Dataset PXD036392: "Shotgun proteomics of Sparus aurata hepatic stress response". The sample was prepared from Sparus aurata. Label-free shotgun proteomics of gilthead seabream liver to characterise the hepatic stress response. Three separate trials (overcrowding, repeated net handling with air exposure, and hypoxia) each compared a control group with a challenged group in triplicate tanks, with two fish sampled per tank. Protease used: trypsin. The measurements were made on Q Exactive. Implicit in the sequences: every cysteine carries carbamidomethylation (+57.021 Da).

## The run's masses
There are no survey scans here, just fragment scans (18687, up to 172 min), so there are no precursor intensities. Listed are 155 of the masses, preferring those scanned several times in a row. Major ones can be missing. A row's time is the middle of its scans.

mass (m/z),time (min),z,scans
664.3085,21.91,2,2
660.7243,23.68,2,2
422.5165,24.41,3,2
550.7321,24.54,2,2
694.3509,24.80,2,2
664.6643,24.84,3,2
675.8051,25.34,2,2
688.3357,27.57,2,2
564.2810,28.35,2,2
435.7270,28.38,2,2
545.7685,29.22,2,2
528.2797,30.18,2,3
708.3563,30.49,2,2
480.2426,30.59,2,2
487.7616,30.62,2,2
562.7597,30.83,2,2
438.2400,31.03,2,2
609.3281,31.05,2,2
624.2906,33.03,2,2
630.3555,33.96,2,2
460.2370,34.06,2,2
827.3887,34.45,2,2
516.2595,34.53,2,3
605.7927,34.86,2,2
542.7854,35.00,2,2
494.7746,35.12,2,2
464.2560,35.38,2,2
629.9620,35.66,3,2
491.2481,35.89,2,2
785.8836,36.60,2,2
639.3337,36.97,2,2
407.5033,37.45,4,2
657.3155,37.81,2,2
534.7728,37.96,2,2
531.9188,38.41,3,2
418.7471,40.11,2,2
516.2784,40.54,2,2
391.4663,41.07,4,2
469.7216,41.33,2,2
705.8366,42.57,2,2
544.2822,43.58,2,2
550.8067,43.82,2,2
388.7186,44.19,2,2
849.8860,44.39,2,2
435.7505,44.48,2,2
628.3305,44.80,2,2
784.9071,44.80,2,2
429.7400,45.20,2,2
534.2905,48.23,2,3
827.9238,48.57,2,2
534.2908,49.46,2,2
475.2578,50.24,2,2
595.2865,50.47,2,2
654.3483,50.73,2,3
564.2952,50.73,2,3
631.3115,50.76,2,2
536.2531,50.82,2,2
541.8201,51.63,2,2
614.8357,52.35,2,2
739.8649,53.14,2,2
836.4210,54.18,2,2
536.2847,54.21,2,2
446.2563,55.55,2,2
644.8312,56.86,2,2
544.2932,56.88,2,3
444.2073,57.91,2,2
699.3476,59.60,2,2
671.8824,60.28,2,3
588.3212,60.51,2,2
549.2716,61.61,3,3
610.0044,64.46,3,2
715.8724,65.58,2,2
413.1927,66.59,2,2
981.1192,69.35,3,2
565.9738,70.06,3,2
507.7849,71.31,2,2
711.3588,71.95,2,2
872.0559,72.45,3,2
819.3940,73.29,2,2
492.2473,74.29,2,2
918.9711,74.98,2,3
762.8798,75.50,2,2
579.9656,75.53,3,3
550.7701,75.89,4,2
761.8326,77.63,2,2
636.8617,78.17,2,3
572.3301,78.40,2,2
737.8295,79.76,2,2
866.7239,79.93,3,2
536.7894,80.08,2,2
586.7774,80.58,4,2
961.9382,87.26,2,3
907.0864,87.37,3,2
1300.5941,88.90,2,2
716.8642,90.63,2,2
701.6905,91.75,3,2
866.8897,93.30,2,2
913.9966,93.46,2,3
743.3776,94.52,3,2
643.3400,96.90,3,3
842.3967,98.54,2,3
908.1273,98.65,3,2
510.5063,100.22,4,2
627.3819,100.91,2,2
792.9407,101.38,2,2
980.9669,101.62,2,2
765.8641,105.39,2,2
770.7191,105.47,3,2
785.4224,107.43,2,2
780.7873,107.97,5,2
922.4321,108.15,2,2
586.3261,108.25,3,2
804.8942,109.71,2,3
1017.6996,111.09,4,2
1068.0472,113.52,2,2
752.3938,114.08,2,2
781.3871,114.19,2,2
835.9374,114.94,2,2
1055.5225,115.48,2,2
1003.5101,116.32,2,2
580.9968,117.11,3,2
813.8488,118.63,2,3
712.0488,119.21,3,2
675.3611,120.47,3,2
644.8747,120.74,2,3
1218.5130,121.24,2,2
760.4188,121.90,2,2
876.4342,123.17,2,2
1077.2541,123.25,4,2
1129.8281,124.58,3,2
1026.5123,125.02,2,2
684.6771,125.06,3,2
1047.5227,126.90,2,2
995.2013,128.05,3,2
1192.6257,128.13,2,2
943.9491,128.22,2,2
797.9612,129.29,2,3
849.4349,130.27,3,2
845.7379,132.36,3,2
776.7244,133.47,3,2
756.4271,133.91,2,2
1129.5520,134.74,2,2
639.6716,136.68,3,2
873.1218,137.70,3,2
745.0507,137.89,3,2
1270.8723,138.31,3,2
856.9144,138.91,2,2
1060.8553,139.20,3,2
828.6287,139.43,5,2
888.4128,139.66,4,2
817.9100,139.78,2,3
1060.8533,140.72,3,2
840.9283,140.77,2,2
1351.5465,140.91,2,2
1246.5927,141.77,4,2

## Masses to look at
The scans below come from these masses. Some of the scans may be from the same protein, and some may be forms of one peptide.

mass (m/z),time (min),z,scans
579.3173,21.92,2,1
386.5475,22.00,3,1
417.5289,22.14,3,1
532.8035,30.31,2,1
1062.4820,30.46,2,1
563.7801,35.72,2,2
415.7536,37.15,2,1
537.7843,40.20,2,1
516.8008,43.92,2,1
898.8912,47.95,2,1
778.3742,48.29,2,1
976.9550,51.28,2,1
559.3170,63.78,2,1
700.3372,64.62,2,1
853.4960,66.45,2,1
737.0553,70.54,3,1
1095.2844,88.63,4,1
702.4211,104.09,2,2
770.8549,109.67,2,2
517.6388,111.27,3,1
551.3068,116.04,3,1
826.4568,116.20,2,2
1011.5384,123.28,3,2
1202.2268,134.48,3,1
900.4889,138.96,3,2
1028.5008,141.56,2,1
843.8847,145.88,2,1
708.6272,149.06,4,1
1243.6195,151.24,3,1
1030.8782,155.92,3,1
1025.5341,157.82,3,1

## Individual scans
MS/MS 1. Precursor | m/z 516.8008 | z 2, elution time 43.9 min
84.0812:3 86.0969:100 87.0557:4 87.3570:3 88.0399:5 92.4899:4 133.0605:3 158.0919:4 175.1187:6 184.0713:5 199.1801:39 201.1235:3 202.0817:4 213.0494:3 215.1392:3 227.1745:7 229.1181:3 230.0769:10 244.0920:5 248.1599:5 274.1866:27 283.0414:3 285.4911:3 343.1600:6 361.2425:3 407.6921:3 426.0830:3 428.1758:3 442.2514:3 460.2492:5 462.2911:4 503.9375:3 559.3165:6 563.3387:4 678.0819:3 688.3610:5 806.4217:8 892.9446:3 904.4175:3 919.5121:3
Fragment assignments: 248.1599 y2 +TK, 361.2425 y3 +L, 462.2911 y4 +T, 563.3387 y5 +T, 806.4217 y7 +DQ, 919.5121 y8 +L, 227.1745 b2 +LL, 199.1801 a2, 201.1235 internal LD-CO, 215.1392 internal TL, 229.1181 internal LD, 244.0920 internal DQ, 84.0812 imm. K-NH3, 86.0969 imm. L/I, 88.0399 imm. D
Putative peptide: LLDQTTLTK
Chance of being right: 0.99
Competing matches: none close

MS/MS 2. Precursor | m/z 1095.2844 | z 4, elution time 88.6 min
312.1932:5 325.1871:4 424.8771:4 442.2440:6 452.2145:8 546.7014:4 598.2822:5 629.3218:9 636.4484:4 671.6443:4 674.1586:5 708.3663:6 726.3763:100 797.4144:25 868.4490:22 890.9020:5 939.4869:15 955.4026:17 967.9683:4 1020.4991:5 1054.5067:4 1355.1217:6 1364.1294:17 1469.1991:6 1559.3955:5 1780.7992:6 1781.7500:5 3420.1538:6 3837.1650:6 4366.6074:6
Fragment assignments: 629.3218 y5, 726.3763 y6 +P, 797.4144 y7 +A, 868.4490 y8 +A, 939.4869 y9 +A, 955.4026 b8, 890.9020 b15++, 708.3663 y6-H2O, 1355.1217 b24-NH3++, 312.1932 internal PLT, 325.1871 internal PQV, 452.2145 internal PPQE
Putative peptide: NTQQHMSQPQVNMQQPAVHVQGQEPLTASMLAAAPPQEQK
Chance of being right: 0.60
Competing matches: anything else (0.40)

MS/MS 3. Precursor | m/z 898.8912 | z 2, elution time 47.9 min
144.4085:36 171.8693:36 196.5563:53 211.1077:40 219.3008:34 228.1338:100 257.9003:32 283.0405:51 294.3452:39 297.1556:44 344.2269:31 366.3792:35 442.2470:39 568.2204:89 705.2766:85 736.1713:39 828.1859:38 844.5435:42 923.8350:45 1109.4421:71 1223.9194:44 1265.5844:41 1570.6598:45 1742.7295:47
Fragment assignments: 568.2204 y4, 705.2766 y5 +H, 1109.4421 y8 +EQF, 228.1338 b2 +VQ, 211.1077 b2-NH3, 297.1556 b3-H2O
Putative peptide: VQSIEMEQFHCCTK
Chance of being right: 0.90
Competing matches: none close

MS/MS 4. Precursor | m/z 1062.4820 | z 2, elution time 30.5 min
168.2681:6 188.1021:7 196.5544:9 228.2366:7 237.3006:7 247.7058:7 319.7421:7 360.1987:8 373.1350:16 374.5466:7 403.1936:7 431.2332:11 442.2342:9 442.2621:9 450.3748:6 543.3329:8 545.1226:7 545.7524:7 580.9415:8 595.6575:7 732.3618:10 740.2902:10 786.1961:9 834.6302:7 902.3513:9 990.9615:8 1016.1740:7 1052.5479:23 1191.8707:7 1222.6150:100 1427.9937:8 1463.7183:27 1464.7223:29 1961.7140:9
Fragment assignments: 360.1987 y3 +QGR, 431.2332 y4 +A, 403.1936 b4
Putative peptide: M[Oxidation]AAITNYM[Oxidation]EGRPNPDAQGR
Chance of being right: 0.60
Competing matches: anything else (0.40)

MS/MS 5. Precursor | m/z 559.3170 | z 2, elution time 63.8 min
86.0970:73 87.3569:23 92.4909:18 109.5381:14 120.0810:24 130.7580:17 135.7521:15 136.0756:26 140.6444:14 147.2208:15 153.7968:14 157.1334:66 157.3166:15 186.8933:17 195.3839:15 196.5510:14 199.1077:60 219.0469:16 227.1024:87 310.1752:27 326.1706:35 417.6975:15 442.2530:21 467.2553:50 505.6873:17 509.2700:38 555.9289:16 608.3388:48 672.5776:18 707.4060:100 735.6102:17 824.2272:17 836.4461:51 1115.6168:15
Fragment assignments: 310.1752 y2 +YK, 509.2700 y4 +AQ, 608.3388 y5 +V, 707.4060 y6 +V, 836.4461 y7 +E, 467.2553 y8++ +P, 157.1334 a2, 199.1077 internal PE-CO, 227.1024 internal PE, 326.1706 internal PEV, 86.0970 imm. L/I, 136.0756 imm. Y
Putative peptide: AIPEVVAQYK
Chance of being right: 0.99
Competing matches: none close

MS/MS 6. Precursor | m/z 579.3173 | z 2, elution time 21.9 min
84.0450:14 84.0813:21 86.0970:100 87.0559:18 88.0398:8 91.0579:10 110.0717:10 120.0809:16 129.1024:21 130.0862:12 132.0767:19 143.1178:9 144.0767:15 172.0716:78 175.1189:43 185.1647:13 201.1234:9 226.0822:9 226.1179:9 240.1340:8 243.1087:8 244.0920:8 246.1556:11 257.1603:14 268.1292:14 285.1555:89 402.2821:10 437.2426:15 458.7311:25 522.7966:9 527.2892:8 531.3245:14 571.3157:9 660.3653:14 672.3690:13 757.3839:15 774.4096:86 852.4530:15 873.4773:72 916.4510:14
Fragment assignments: 175.1189 y1 +R, 402.2821 y3 +VK, 531.3245 y4 +E, 660.3653 y5 +E, 774.4096 y6 +N, 873.4773 y7 +V, 437.2426 y7++, 172.0716 b2 +NG, 285.1555 b3 +L, 757.3839 y6-NH3, 268.1292 b3-NH3, 87.0559 a1, 144.0767 a2, 257.1603 a3, 226.0822 internal NE-H2O, 244.0920 internal NE, 84.0450 imm. E-H2O, 84.0813 imm. K-NH3, 86.0970 imm. L/I
Putative peptide: NGLVNEEVKR
Chance of being right: 0.99
Competing matches: none close

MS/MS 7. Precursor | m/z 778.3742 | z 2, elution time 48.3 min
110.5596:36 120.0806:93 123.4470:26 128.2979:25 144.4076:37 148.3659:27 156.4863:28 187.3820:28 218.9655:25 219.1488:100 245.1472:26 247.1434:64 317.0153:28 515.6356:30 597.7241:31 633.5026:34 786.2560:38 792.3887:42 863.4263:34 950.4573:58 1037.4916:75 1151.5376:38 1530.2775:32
Fragment assignments: 792.3887 y7, 863.4263 y8 +A, 950.4573 y9 +S, 1037.4916 y10 +S, 1151.5376 y11 +N, 247.1434 b2 +VF, 219.1488 a2, 120.0806 imm. F
Putative peptide: VFSANSSAACTELAK
Chance of being right: 0.90
Competing matches: none close

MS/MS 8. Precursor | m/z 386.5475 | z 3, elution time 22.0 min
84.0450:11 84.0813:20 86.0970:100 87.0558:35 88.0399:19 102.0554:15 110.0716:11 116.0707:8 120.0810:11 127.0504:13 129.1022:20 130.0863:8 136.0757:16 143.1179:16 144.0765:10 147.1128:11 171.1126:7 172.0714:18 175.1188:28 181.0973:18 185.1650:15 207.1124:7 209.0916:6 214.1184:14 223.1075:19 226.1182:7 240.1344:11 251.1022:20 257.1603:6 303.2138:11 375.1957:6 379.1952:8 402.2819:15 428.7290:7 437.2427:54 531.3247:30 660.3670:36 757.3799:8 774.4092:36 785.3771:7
The same neutral mass as scan 6, at another charge and at about the same time. Shared peaks include that scan's b2, y1, y3, y4, y5, y6 and y7++.
Fragment assignments: 175.1188 y1 +R, 303.2138 y2 +K, 402.2819 y3 +V, 531.3247 y4 +E, 660.3670 y5 +E, 774.4092 y6 +N, 437.2427 y7++ +V, 172.0714 b2 +NG, 757.3799 y6-NH3, 379.1952 y6-NH3++, 428.7290 y7-NH3++, 87.0558 a1, 144.0765 a2, 257.1603 a3, 143.1179 internal GL-CO, 171.1126 internal GL, 214.1184 internal VN, 84.0450 imm. E-H2O, 84.0813 imm. K-NH3, 86.0970 imm. L/I, 102.0554 imm. E
Putative peptide: NGLVNEEVKR
Chance of being right: 0.99
Competing matches: none close

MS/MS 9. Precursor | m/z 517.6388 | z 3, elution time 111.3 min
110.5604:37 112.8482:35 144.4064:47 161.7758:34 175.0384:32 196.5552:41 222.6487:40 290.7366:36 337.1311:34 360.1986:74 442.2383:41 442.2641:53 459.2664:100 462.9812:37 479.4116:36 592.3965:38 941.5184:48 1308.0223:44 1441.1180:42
Fragment assignments: 360.1986 y3 +GQR, 459.2664 y4 +V, 941.5184 y10, 442.2383 y4-NH3
Putative peptide: GVINILPGSGALVGQR
Chance of being right: 0.60
Competing matches: anything else (0.40)

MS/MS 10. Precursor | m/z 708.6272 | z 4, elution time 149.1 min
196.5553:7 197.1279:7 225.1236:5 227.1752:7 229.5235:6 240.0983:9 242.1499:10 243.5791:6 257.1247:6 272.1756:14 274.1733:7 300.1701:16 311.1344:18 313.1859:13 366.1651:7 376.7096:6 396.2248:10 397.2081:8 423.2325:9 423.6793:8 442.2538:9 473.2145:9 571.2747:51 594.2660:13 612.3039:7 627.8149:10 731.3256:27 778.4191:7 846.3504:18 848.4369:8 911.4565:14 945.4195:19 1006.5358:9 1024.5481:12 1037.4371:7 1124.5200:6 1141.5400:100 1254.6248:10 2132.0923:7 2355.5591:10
Fragment assignments: 594.2660 y5, 731.3256 y6 +H, 366.1651 y6++, 846.3504 y7 +D, 423.6793 y7++, 945.4195 y8 +V, 473.2145 y8++, 1141.5400 y10 +PV, 571.2747 y10++, 1254.6248 y11 +L, 627.8149 y11++, 300.1701 b2 +LW, 911.4565 b9, 1024.5481 b10 +I, 1124.5200 y10-NH3, 778.4191 b8-H2O, 1006.5358 b10-H2O, 272.1756 a2, 197.1279 internal PV, 227.1752 internal IL, 242.1499 internal LQ, 257.1247 internal QQ, 313.1859 internal QAL, 397.2081 internal PLAD
Putative peptide: LWTGGPLADILQQALLPVVDHATCSR
Chance of being right: 0.90
Competing matches: none close

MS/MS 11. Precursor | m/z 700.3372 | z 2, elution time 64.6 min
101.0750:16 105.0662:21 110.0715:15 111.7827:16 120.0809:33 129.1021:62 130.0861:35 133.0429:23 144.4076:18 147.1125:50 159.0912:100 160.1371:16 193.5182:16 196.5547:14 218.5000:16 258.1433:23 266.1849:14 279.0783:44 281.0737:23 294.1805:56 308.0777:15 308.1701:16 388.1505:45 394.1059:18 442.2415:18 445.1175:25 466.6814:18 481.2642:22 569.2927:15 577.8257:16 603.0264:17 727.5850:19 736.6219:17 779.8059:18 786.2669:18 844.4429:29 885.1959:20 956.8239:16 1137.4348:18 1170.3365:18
Fragment assignments: no ion series assigned
Putative peptide: none found

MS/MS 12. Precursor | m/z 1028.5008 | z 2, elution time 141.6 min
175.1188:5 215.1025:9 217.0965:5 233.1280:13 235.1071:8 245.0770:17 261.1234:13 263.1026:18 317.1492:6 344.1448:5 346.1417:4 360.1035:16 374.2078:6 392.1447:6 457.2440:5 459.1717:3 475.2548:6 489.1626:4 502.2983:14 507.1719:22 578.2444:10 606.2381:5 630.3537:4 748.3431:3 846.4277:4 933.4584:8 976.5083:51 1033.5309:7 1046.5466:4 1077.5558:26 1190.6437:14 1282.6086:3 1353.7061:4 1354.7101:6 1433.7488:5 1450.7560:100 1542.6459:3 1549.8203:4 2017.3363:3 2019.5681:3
Fragment assignments: 175.1188 y1 +R, 502.2983 y4 +EVV, 976.5083 y8, 1077.5558 y9 +T, 1190.6437 y10 +L, 1353.7061 y11 +Y, 1450.7560 y12 +P, 1549.8203 y13 +V, 263.1026 b2 +FD, 392.1447 b3 +E, 507.1719 b4 +D, 606.2381 b5 +V, 489.1626 b4-H2O, 235.1071 a2, 578.2444 a5, 215.1025 internal DV, 233.1280 internal PY-CO, 245.0770 internal DE, 261.1234 internal PY, 344.1448 internal EDV, 360.1035 internal DED, 374.2078 internal PYL, 459.1717 internal DEDV, 475.2548 internal PYLT, 1354.7101 y11 isotope
Putative peptide: FDEDVPYLTPYVDEVVR
Chance of being right: 0.99
Competing matches: none close

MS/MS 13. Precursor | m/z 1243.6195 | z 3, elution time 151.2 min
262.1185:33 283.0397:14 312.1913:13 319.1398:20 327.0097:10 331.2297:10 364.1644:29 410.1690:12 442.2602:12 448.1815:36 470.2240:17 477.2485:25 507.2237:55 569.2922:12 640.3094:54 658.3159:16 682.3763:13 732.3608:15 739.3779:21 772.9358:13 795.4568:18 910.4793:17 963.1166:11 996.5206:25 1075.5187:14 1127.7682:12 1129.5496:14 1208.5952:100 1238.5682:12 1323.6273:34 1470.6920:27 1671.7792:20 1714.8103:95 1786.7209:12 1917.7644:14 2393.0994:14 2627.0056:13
Fragment assignments: 364.1644 y3 +CGK, 477.2485 y4 +L, 640.3094 y5 +Y, 739.3779 y6 +V, 996.5206 y9 +TGV, 1208.5952 y11 +PD, 1323.6273 y12 +D, 1470.6920 y13 +F, 1714.8103 y15 +PF, 262.1185 b2 +NF, 319.1398 b3 +G, 448.1815 b4 +E, 658.3159 b6 +PL, 1129.5496 b10, 1671.7792 b16-H2O, 312.1913 internal PLT, 410.1690 internal FFD, 470.2240 internal PDTGV, 507.2237 internal PFFD, 569.2922 internal PDTGVV, 682.3763 internal PLTLQE
Putative peptide: NFGEPLTLQELDTSSGVLLPFFDPDTGVVYLCGK
Chance of being right: 0.90
Competing matches: none close

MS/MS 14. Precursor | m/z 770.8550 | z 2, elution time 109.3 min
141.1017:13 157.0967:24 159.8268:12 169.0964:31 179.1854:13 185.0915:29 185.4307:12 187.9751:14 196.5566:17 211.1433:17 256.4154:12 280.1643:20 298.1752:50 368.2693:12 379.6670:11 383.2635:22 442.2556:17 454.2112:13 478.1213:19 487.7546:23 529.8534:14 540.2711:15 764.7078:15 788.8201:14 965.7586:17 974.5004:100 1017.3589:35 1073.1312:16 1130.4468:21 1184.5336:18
Fragment assignments: 1017.3589 y8, 1130.4468 y9 +I, 185.0915 b2 +SP, 298.1752 b3 +L, 280.1643 b3-H2O, 157.0967 a2, 478.1213 internal SDCD
Putative peptide: SPLIIFSDCDMDK
Chance of being right: 0.90
Competing matches: none close

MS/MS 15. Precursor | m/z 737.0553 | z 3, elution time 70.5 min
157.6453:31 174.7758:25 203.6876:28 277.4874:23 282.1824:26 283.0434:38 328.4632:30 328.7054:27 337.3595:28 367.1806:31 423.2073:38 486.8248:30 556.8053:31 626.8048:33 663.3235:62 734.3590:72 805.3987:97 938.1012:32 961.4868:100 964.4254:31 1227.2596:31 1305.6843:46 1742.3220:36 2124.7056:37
Fragment assignments: 663.3235 y5, 734.3590 y6 +A, 805.3987 y7 +A, 961.4868 y9 +GV, 1305.6843 b15
Putative peptide: AGQTVLIHGASGGVGVAACQLSR
Chance of being right: 0.60
Competing matches: anything else (0.40)

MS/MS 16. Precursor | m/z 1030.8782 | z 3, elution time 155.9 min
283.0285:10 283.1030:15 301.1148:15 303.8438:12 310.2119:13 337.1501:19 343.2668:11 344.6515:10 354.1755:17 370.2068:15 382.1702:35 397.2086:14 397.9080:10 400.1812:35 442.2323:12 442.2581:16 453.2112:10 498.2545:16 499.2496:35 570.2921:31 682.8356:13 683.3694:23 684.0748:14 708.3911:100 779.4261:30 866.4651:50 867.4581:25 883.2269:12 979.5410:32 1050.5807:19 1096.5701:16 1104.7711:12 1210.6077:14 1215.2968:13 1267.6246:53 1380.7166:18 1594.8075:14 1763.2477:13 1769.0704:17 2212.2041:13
Fragment assignments: 397.2086 y3 +SYK, 498.2545 y4 +T, 708.3911 y6 +PL, 779.4261 y7 +A, 866.4651 y8 +S, 979.5410 y9 +L, 1050.5807 y10 +A, 1210.6077 y11 +C, 1267.6246 y12 +G, 1380.7166 y13 +L, 1594.8075 y15 +DV, 301.1148 b3 +ENG, 400.1812 b4 +V, 499.2496 b5 +V, 283.1030 b3-H2O, 382.1702 b4-H2O, 310.2119 internal PVI, 370.2068 internal NGVV
Putative peptide: ENGVVPVIM[Oxidation]EILGQDVLGCALSAPLTSYK as its M+1 isotope
Chance of being right: 0.75
Competing matches: ENGVVP[Oxidation]VIMEILGQDVLGCALSAPLTSYK as its M+1 isotope (0.10)

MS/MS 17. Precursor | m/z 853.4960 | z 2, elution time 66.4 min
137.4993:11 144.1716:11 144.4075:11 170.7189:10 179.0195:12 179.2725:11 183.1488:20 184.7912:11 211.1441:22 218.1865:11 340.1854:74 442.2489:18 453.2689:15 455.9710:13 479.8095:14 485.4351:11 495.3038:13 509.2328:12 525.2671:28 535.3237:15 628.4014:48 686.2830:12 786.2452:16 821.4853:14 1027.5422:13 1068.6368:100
Fragment assignments: 628.4014 y6, 1068.6368 y11, 525.2671 b5, 340.1854 internal PLE, 453.2689 internal PLEI
Putative peptide: GQPLEIPGASKPGIITK
Chance of being right: 0.60
Competing matches: anything else (0.40)

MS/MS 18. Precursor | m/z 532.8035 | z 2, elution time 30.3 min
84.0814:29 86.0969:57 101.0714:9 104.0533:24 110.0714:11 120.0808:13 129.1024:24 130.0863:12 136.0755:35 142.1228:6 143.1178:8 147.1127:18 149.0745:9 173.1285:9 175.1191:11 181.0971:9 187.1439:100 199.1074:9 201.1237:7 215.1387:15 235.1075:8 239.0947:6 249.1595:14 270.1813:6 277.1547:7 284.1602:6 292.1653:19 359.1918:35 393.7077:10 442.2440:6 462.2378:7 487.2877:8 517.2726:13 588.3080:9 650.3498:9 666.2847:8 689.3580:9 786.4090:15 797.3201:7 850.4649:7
Fragment assignments: 147.1127 y1 +K, 359.1918 y3 +PD, 487.2877 y4 +K, 650.3498 y5 +Y, 850.4649 y7 +SI, 215.1387 b2 +TL, 129.1024 y1-H2O, 130.0863 y1-NH3, 284.1602 b3-H2O, 187.1439 a2, 173.1285 internal LS-CO, 201.1237 internal LS, 249.1595 internal IY-CO, 277.1547 internal IY, 292.1653 internal YK, 84.0814 imm. K-NH3, 86.0969 imm. L/I, 136.0755 imm. Y
Putative peptide: TLSIYKPDK
Chance of being right: 0.99
Competing matches: none close

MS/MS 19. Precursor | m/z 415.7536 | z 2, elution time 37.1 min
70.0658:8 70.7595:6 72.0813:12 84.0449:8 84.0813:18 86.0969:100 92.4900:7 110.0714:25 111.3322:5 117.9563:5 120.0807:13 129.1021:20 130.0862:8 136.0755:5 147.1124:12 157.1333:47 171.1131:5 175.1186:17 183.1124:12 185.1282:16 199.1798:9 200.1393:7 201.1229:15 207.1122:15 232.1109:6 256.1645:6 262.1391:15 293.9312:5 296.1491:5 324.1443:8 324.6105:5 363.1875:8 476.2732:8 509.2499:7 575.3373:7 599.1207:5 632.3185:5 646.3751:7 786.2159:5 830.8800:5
Fragment assignments: 147.1124 y1 +K, 262.1391 y2 +D, 363.1875 y3 +T, 476.2732 y4 +I, 575.3373 y5 +V, 646.3751 y6 +A, 185.1282 b2 +AL, 256.1645 b3 +A, 129.1021 y1-H2O, 130.0862 y1-NH3, 157.1333 a2, 171.1131 internal AV, 72.0813 imm. V, 84.0813 imm. K-NH3, 86.0969 imm. L/I
Putative peptide: ALAVITDK
Chance of being right: 0.99
Competing matches: none close

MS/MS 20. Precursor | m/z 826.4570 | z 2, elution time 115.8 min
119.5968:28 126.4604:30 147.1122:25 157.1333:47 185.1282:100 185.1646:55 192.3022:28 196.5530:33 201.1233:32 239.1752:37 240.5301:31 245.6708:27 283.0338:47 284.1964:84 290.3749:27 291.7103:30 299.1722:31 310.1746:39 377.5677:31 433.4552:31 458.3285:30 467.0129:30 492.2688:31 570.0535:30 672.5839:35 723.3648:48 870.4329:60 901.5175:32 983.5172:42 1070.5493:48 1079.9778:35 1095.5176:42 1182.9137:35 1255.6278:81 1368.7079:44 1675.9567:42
Fragment assignments: 147.1122 y1 +K, 310.1746 y2 +Y, 723.3648 y6, 870.4329 y7 +F, 983.5172 y8 +L, 1070.5493 y9 +S, 1255.6278 y11 +GQ, 1368.7079 y12 +I, 185.1282 b2 +IA, 284.1964 b3 +V, 157.1333 a2, 201.1233 internal SL, 299.1722 internal IGQ
Putative peptide: IAVIGQSLFGQEVYK
Chance of being right: 0.99
Competing matches: none close

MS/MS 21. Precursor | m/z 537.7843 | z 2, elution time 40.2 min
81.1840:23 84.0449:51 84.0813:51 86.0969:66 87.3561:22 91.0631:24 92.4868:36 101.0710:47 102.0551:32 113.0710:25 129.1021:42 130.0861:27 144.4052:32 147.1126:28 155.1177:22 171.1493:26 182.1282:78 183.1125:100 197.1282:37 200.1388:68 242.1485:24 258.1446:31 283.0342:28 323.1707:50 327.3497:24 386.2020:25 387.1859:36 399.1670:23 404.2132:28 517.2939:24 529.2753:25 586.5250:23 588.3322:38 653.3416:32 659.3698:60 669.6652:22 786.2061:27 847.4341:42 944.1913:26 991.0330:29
Fragment assignments: 147.1126 y1 +K, 404.2132 y3 +QE, 517.2939 y4 +L, 588.3322 y5 +A, 659.3698 y6 +A, 847.4341 y8 +GM, 129.1021 y1-H2O, 130.0861 y1-NH3, 258.1446 y2-H2O, 386.2020 y3-H2O, 387.1859 y3-NH3, 399.1670 b4-NH3, 653.3416 b7-H2O, 101.0710 a1, 200.1388 a2, 529.2753 prec-NH3++, 242.1485 internal LQ, 84.0449 imm. E-H2O, 84.0813 imm. K-NH3, 86.0969 imm. L/I, 102.0551 imm. E
Putative peptide: QVGMAALQEK
Chance of being right: 0.99
Competing matches: none close

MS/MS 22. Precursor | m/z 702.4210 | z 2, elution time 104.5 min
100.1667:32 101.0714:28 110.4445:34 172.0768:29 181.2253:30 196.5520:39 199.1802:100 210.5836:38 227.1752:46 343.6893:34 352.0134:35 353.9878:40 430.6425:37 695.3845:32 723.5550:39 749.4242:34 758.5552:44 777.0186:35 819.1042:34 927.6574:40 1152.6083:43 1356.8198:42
Fragment assignments: no ion series assigned
Putative peptide: unassigned

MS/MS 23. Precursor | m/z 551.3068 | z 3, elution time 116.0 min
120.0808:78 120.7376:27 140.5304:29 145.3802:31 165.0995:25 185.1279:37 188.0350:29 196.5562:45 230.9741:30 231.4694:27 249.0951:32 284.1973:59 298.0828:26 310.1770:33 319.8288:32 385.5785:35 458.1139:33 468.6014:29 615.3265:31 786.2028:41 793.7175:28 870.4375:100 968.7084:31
The same neutral mass as scan 20, in a different charge state and at about the same time. Recurring here: that scan's b2, b3, y2 and y7.
Fragment assignments: 310.1770 y2 +YK, 870.4375 y7, 185.1279 b2 +IA, 284.1973 b3 +V, 120.0808 imm. F
Putative peptide: IAVIGQSLFGQEVYK
Chance of being right: 0.90
Competing matches: none close

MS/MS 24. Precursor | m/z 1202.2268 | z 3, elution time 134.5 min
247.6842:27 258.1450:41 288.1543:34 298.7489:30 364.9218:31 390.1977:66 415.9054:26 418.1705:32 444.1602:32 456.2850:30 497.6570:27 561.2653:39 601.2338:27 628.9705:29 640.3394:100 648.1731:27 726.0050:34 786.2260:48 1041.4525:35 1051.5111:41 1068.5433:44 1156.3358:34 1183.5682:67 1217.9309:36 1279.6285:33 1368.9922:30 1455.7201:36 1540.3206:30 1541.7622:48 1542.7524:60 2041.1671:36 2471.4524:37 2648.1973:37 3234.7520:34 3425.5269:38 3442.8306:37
Fragment assignments: 390.1977 y3 +NEK, 640.3394 y5 +HL, 1068.5433 y9, 1183.5682 y10 +D, 1541.7622 y14, 1051.5111 y20++, 288.1543 b3 +TVS, 1041.4525 b12, 258.1450 y2-H2O, 1279.6285 y11-NH3, 561.2653 b6-H2O, 1542.7524 y14 isotope
Putative peptide: TVSSGFGGGSGFGGGSGFGGGFELSSALDQSNVHLNEK
Chance of being right: 0.60
Competing matches: anything else (0.40)

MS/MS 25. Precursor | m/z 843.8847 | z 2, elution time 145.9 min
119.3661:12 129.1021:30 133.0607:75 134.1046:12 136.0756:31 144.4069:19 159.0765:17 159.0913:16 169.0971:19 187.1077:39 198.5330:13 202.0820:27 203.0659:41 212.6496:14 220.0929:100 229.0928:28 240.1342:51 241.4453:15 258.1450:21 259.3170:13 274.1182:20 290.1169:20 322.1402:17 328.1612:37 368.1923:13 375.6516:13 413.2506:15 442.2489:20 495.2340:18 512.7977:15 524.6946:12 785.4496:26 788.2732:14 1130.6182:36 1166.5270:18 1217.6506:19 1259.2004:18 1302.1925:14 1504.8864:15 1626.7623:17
Fragment assignments: 133.0607 y1 +N, 220.0929 y2 +S, 187.1077 b2 +VS, 258.1450 b3 +A, 1166.5270 b10, 202.0820 y2-H2O, 203.0659 y2-NH3, 169.0971 b2-H2O, 240.1342 b3-H2O, 159.0765 internal SA, 229.0928 internal NN, 274.1182 internal SW, 290.1169 internal MAS, 322.1402 internal SAY, 328.1612 internal NNV, 136.0756 imm. Y, 159.0913 imm. W
Putative peptide: VSAYMSWINNVMASN
Chance of being right: 0.90
Competing matches: none close

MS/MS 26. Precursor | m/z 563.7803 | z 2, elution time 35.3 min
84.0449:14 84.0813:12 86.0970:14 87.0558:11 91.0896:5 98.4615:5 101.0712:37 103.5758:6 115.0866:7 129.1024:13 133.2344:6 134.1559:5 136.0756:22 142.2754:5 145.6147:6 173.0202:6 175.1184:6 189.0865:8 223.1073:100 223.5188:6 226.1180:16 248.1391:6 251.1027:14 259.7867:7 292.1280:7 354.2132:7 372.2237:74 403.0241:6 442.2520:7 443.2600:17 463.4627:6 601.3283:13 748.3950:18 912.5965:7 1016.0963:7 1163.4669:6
Fragment assignments: 372.2237 y3 +PQK, 443.2600 y4 +A, 601.3283 y6 +SA, 748.3950 y7 +F, 251.1027 b2 +SY, 129.1024 y1-H2O, 354.2132 y3-H2O, 223.1073 a2, 226.1180 internal PQ, 292.1280 internal YQ, 84.0449 imm. Q-NH3, 84.0813 imm. K-NH3, 101.0712 imm. Q, 136.0756 imm. Y
Putative peptide: SYQFSAAPQK
Chance of being right: 0.99
Competing matches: none close

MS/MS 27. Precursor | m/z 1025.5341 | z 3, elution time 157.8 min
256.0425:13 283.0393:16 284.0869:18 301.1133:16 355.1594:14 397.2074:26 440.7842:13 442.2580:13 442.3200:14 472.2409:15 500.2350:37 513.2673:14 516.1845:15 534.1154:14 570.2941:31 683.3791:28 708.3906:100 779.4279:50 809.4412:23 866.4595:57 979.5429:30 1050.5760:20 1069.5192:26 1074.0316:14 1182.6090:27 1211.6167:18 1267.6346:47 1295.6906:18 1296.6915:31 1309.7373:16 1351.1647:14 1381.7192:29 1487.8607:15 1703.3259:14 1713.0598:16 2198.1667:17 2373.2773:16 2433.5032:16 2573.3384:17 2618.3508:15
Fragment assignments: 397.2074 y3 +SYK, 708.3906 y6 +PLT, 779.4279 y7 +A, 866.4595 y8 +S, 979.5429 y9 +L, 1050.5760 y10 +A, 1267.6346 y12 +GC, 500.2350 b5, 809.4412 b8 +PVI, 1069.5192 b10 +ME, 1182.6090 b11 +I, 1295.6906 b12 +L, 284.0869 b3-H2O, 472.2409 a5, 301.1133 internal GQD, 570.2941 internal PVIME, 683.3791 internal PVIMEI
Putative peptide: EN[Deamidated]GVVPVIMEILGQDVLGCALSAPLTSYK
Chance of being right: 0.75
Competing matches: anything else (0.25)

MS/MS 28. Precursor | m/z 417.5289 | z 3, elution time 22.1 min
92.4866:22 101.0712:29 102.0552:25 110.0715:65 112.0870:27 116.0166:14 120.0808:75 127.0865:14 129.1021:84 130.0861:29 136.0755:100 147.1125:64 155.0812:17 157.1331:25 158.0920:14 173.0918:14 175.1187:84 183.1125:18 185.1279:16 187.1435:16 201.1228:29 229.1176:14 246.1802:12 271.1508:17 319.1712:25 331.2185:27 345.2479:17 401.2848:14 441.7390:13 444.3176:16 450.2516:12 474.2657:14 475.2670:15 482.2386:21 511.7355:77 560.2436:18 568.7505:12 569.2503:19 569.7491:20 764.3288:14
Fragment assignments: 175.1187 y1 +R, 331.2185 y2 +R, 511.7355 y9++, 569.2503 y10++ +D, 229.1176 b2 +LD, 158.0920 y1-NH3, 764.3288 y6-NH3, 560.2436 y10-H2O++, 201.1228 a2, 112.0870 imm. R-NH3, 136.0755 imm. Y, 569.7491 y10++ isotope
Putative peptide: LDGPSGYDDRR
Chance of being right: 0.90
Competing matches: none close

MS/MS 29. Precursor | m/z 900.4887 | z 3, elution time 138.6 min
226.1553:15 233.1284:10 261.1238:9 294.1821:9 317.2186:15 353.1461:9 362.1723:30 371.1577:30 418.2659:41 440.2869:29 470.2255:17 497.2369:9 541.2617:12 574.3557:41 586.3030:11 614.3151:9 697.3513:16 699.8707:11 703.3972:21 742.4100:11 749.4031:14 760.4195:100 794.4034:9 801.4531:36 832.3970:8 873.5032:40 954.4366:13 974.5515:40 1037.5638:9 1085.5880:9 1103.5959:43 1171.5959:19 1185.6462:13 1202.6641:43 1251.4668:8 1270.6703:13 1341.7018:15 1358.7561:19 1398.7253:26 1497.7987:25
Fragment assignments: 317.2186 y3 +AVK, 418.2659 y4 +T, 574.3557 y6 +GV, 703.3972 y7 +E, 760.4195 y8 +G, 873.5032 y9 +I, 974.5515 y10 +T, 1103.5959 y11 +E, 1202.6641 y12 +V, 1358.7561 y14 +GV, 226.1553 b2 +KP, 440.2869 b4 +TL, 801.4531 b7 +PYT, 1171.5959 b11, 586.3030 b11++, 1270.6703 b12 +V, 1341.7018 b13 +A, 1398.7253 b14 +G, 699.8707 b14++, 1497.7987 b15 +V, 749.4031 b15++, 742.4100 y8-H2O, 1085.5880 y11-H2O, 1185.6462 y12-NH3, 233.1284 internal PY-CO, 261.1238 internal PY, 362.1723 internal PYT, 371.1577 internal PGTD, 470.2255 internal PGTDV, 541.2617 internal PGTDVA
Putative peptide: KPTLPYTPGTDVAGVVETIGEGVTAVK
Chance of being right: 0.99
Competing matches: none close

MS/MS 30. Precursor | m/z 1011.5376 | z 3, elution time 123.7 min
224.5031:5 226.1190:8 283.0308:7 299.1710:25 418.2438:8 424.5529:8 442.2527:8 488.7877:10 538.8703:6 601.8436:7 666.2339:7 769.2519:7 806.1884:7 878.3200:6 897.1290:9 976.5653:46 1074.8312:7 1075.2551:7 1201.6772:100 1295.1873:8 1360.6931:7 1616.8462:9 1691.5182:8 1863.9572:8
Fragment assignments: 976.5653 y9, 488.7877 y9++, 1201.6772 y11 +PQ, 299.1710 b3 +VAQ, 226.1190 internal PQ
Putative peptide: VAQFGGPSVLTLCSDVTVPQPGHGQVLIR
Chance of being right: 0.60
Competing matches: anything else (0.40)

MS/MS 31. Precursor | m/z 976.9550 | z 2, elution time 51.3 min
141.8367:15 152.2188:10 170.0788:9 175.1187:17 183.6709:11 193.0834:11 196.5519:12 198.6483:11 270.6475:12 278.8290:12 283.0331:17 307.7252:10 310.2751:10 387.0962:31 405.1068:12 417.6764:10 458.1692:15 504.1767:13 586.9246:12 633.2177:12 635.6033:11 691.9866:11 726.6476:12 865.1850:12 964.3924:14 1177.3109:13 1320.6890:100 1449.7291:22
Fragment assignments: 175.1187 y1 +R, 1320.6890 y11, 1449.7291 y12 +E, 405.1068 b3 +ECD, 504.1767 b4 +V, 633.2177 b5 +E, 387.0962 b3-H2O
Putative peptide: ECDVEPNDTVNTIYKR
Chance of being right: 0.90
Competing matches: none close

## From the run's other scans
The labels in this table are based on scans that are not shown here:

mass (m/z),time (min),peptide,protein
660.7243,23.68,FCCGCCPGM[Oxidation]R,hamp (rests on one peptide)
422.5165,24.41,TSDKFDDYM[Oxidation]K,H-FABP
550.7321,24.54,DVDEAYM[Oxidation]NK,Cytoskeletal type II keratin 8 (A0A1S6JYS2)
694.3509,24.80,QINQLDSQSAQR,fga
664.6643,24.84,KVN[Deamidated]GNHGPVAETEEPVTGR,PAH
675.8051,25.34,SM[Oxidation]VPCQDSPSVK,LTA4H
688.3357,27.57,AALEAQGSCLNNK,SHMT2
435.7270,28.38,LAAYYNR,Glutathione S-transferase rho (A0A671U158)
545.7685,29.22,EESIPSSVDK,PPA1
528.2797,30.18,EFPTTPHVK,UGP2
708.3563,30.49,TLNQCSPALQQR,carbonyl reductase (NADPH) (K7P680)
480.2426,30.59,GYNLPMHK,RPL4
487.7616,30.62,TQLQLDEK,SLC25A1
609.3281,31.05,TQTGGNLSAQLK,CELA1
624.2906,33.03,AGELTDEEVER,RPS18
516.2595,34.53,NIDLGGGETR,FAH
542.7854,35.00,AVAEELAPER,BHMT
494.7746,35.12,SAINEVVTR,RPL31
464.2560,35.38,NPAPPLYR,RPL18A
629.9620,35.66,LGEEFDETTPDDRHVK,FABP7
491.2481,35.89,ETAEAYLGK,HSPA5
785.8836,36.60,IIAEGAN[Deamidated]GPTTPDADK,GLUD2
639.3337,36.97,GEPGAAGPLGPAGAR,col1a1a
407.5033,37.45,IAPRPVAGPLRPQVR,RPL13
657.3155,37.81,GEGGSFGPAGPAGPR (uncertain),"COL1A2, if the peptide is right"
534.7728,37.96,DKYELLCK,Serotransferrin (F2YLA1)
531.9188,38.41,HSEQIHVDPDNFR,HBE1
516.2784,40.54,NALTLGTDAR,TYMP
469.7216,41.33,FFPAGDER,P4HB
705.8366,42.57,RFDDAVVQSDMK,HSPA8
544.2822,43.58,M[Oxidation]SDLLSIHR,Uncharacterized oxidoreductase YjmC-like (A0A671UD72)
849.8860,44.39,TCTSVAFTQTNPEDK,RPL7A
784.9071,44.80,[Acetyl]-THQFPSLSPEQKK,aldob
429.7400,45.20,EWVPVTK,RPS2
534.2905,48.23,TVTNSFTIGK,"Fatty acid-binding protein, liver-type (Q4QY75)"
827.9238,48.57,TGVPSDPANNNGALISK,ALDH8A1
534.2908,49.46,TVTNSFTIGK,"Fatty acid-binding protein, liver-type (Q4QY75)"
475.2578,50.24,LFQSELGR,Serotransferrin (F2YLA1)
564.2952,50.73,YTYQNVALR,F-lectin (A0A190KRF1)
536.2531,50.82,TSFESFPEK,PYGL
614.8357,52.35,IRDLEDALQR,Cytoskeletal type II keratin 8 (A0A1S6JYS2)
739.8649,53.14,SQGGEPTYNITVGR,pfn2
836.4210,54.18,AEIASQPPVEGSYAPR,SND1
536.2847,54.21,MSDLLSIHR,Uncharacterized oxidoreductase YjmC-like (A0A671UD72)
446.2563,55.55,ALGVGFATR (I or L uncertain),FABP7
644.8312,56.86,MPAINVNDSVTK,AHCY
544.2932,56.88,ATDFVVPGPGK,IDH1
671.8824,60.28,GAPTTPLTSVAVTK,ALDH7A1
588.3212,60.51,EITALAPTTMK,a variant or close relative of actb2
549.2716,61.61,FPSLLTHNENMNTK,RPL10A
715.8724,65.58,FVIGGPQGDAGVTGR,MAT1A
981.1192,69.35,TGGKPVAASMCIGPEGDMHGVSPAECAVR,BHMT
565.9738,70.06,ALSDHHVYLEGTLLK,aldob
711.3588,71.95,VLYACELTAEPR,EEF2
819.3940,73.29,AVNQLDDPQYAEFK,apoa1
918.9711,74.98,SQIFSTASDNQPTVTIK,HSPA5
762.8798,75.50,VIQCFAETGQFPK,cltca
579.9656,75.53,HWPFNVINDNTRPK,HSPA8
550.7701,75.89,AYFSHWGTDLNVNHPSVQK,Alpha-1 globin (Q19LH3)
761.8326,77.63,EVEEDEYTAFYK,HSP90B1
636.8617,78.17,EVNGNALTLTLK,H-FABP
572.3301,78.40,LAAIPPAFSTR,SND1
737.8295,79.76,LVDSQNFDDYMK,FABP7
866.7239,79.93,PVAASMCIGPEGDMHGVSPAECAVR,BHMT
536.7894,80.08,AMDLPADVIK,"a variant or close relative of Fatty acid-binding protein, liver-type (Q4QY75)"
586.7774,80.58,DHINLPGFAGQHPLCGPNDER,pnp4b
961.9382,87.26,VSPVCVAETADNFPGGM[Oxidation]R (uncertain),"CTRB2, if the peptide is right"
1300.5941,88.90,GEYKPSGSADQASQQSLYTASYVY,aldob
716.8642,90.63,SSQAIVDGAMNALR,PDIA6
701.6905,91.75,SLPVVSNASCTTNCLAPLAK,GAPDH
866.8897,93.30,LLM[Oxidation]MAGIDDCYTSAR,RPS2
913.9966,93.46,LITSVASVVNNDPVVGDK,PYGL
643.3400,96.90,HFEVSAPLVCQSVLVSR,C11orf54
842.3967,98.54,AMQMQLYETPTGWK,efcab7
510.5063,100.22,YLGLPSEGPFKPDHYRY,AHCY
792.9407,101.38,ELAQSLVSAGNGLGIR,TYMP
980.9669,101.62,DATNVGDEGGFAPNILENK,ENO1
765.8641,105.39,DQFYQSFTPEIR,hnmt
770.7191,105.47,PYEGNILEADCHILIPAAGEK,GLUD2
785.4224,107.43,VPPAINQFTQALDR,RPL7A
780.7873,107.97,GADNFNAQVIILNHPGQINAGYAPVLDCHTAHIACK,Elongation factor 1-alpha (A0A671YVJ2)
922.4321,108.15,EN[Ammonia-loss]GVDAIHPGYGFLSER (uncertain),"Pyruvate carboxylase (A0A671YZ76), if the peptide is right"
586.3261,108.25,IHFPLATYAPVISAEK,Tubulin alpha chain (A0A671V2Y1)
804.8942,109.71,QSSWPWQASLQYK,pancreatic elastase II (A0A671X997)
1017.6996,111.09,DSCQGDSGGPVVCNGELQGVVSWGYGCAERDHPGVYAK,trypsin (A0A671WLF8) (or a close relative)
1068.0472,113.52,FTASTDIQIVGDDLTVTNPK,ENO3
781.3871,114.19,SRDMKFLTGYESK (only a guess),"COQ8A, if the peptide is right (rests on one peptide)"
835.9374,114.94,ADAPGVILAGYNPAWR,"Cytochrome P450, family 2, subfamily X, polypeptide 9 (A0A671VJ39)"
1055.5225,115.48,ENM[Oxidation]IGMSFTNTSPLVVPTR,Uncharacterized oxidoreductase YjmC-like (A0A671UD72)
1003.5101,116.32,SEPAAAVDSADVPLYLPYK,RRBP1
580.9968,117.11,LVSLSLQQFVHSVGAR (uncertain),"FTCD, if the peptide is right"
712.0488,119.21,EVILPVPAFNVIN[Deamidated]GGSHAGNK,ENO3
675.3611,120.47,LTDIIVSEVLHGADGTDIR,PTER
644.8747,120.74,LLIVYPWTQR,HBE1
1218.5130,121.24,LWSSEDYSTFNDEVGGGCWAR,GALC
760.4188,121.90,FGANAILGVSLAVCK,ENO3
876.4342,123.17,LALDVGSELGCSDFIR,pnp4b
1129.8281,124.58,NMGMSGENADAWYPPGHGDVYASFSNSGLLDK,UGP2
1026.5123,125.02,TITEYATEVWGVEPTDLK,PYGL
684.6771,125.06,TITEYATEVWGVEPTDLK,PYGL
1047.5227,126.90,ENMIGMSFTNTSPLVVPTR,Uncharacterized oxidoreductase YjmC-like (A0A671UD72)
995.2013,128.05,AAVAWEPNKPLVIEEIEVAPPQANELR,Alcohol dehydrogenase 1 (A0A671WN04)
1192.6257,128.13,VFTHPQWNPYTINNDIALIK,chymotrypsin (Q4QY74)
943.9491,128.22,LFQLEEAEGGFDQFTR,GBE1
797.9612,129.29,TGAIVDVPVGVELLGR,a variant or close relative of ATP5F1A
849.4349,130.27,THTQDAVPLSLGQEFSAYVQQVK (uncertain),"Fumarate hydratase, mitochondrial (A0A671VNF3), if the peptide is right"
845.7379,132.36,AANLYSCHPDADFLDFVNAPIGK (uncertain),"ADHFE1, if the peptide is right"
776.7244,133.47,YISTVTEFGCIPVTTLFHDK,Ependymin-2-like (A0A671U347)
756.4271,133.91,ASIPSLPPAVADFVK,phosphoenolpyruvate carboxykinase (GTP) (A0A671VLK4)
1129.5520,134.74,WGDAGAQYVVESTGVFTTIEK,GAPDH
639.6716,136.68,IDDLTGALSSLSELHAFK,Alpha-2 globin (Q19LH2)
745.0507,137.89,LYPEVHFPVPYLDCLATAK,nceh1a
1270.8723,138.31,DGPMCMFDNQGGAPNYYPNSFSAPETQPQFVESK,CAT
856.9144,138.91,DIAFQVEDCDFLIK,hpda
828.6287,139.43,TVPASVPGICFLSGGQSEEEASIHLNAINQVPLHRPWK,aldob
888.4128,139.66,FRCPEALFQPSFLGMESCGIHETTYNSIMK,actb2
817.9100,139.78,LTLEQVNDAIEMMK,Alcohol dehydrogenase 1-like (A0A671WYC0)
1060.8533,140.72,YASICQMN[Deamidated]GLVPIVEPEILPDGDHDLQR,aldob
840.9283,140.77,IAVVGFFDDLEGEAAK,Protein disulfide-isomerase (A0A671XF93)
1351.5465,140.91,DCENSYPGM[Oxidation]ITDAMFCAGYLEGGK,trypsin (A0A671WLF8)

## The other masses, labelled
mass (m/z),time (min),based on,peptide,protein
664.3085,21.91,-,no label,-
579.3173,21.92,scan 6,NGLVNEEVKR,RPN1
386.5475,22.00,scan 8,NGLVNEEVKR,RPN1
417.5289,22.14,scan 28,LDGPSGYDDRR,RNA binding motif protein 4.3 (A0A671Y0U1)
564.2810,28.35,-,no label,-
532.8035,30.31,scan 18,TLSIYKPDK,ASNS
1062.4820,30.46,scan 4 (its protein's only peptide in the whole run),M[Oxidation]AAITNYM[Oxidation]EGRPNPDAQGR (uncertain),"TANGO2, if the peptide is right (rests on one peptide)"
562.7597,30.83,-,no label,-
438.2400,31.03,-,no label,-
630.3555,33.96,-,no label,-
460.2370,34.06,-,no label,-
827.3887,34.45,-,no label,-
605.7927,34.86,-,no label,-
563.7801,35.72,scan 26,SYQFSAAPQK,krt94 (or a close relative)
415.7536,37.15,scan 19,ALAVITDK,DHRS9
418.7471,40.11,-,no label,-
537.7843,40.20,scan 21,QVGMAALQEK,Bactericidal permeability-increasing protein (A0A671Z349)
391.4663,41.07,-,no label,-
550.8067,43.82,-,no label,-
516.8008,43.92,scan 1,LLDQTTLTK,krt94 (or a close relative)
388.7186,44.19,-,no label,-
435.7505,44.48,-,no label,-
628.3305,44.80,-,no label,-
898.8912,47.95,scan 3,VQSIEMEQFHCCTK,ASNS
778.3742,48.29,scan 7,VFSANSSAACTELAK,PRPSAP1
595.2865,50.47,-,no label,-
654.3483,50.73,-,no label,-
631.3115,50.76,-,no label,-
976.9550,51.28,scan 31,ECDVEPNDTVNTIYKR,ALDH1L1
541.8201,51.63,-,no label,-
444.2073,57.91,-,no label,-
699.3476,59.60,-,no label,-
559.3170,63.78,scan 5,AIPEVVAQYK,ALDH1L1
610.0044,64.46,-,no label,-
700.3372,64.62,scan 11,no label,-
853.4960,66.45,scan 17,GQPLEIPGASKPGIITK (uncertain),"ALDH1L1, if the peptide is right"
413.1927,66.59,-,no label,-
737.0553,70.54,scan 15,AGQTVLIHGASGGVGVAACQLSR (uncertain),"CRYZ, if the peptide is right"
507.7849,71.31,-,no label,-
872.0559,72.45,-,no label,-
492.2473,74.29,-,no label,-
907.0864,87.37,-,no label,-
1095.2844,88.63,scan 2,NTQQHMSQPQVNMQQPAVHVQGQEPLTASMLAAAPPQEQK (uncertain),"a variant or close relative of pabpc1a, if the peptide is right"
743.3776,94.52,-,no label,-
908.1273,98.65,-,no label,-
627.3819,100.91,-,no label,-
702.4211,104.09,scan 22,no label,-
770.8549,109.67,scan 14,SPLIIFSDCDMDK,ALDH1L1
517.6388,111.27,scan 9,GVINILPGSGALVGQR (uncertain),"ALDH1L1, if the peptide is right"
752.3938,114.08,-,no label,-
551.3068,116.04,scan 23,IAVIGQSLFGQEVYK,ALDH1L1
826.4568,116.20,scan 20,IAVIGQSLFGQEVYK,ALDH1L1
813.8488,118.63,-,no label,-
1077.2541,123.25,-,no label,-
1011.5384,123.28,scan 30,VAQFGGPSVLTLCSDVTVPQPGHGQVLIR (uncertain),"CRYZ, if the peptide is right"
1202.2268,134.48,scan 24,TVSSGFGGGSGFGGGSGFGGGFELSSALDQSNVHLNEK (uncertain),"krt94 (or a close relative), if the peptide is right"
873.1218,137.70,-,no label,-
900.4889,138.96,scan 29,KPTLPYTPGTDVAGVVETIGEGVTAVK,CRYZ
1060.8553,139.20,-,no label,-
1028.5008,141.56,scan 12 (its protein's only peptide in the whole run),FDEDVPYLTPYVDEVVR,UQCRB (rests on one peptide)
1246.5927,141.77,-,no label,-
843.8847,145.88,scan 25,VSAYMSWINNVMASN,pancreatic elastase II (A0A671X997)
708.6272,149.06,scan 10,LWTGGPLADILQQALLPVVDHATCSR,pancreatic elastase II (A0A671X997)
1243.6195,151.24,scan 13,NFGEPLTLQELDTSSGVLLPFFDPDTGVVYLCGK,coro1a
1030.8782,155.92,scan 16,ENGVVPVIM[Oxidation]EILGQDVLGCALSAPLTSYK as its M+1 isotope (site uncertain),LARS1
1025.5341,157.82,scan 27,EN[Deamidated]GVVPVIMEILGQDVLGCALSAPLTSYK (uncertain),"LARS1, if the peptide is right"

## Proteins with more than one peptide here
- Scans 1 and 26: 2 peptides of Keratin 15 (krt94, A0A671TYG4). These scans cover residues 19-28 and 195-203 of its 416 residues. Scan 24 may belong here too.
- Scans 3 and 18: 2 peptides of Asparagine synthetase [glutamine-hydrolyzing] (ASNS, A0A671WEI7). These scans cover residues 196-209 and 551-559 of its 561 residues.
- Scans 5, 14, 20, 23 and 31: 4 peptides of Aldehyde dehydrogenase 1 family member L1 (ALDH1L1, A0A671UEE5). These scans cover residues 23-37, 85-94, 171-186 and 726-738 of its 950 residues. Scans 9 and 17 may belong here too.
- Scans 10 and 25: 2 peptides of pancreatic elastase II (LOC115584397, A0A671X997). These scans cover residues 162-187 and 254-268 of its 268 residues.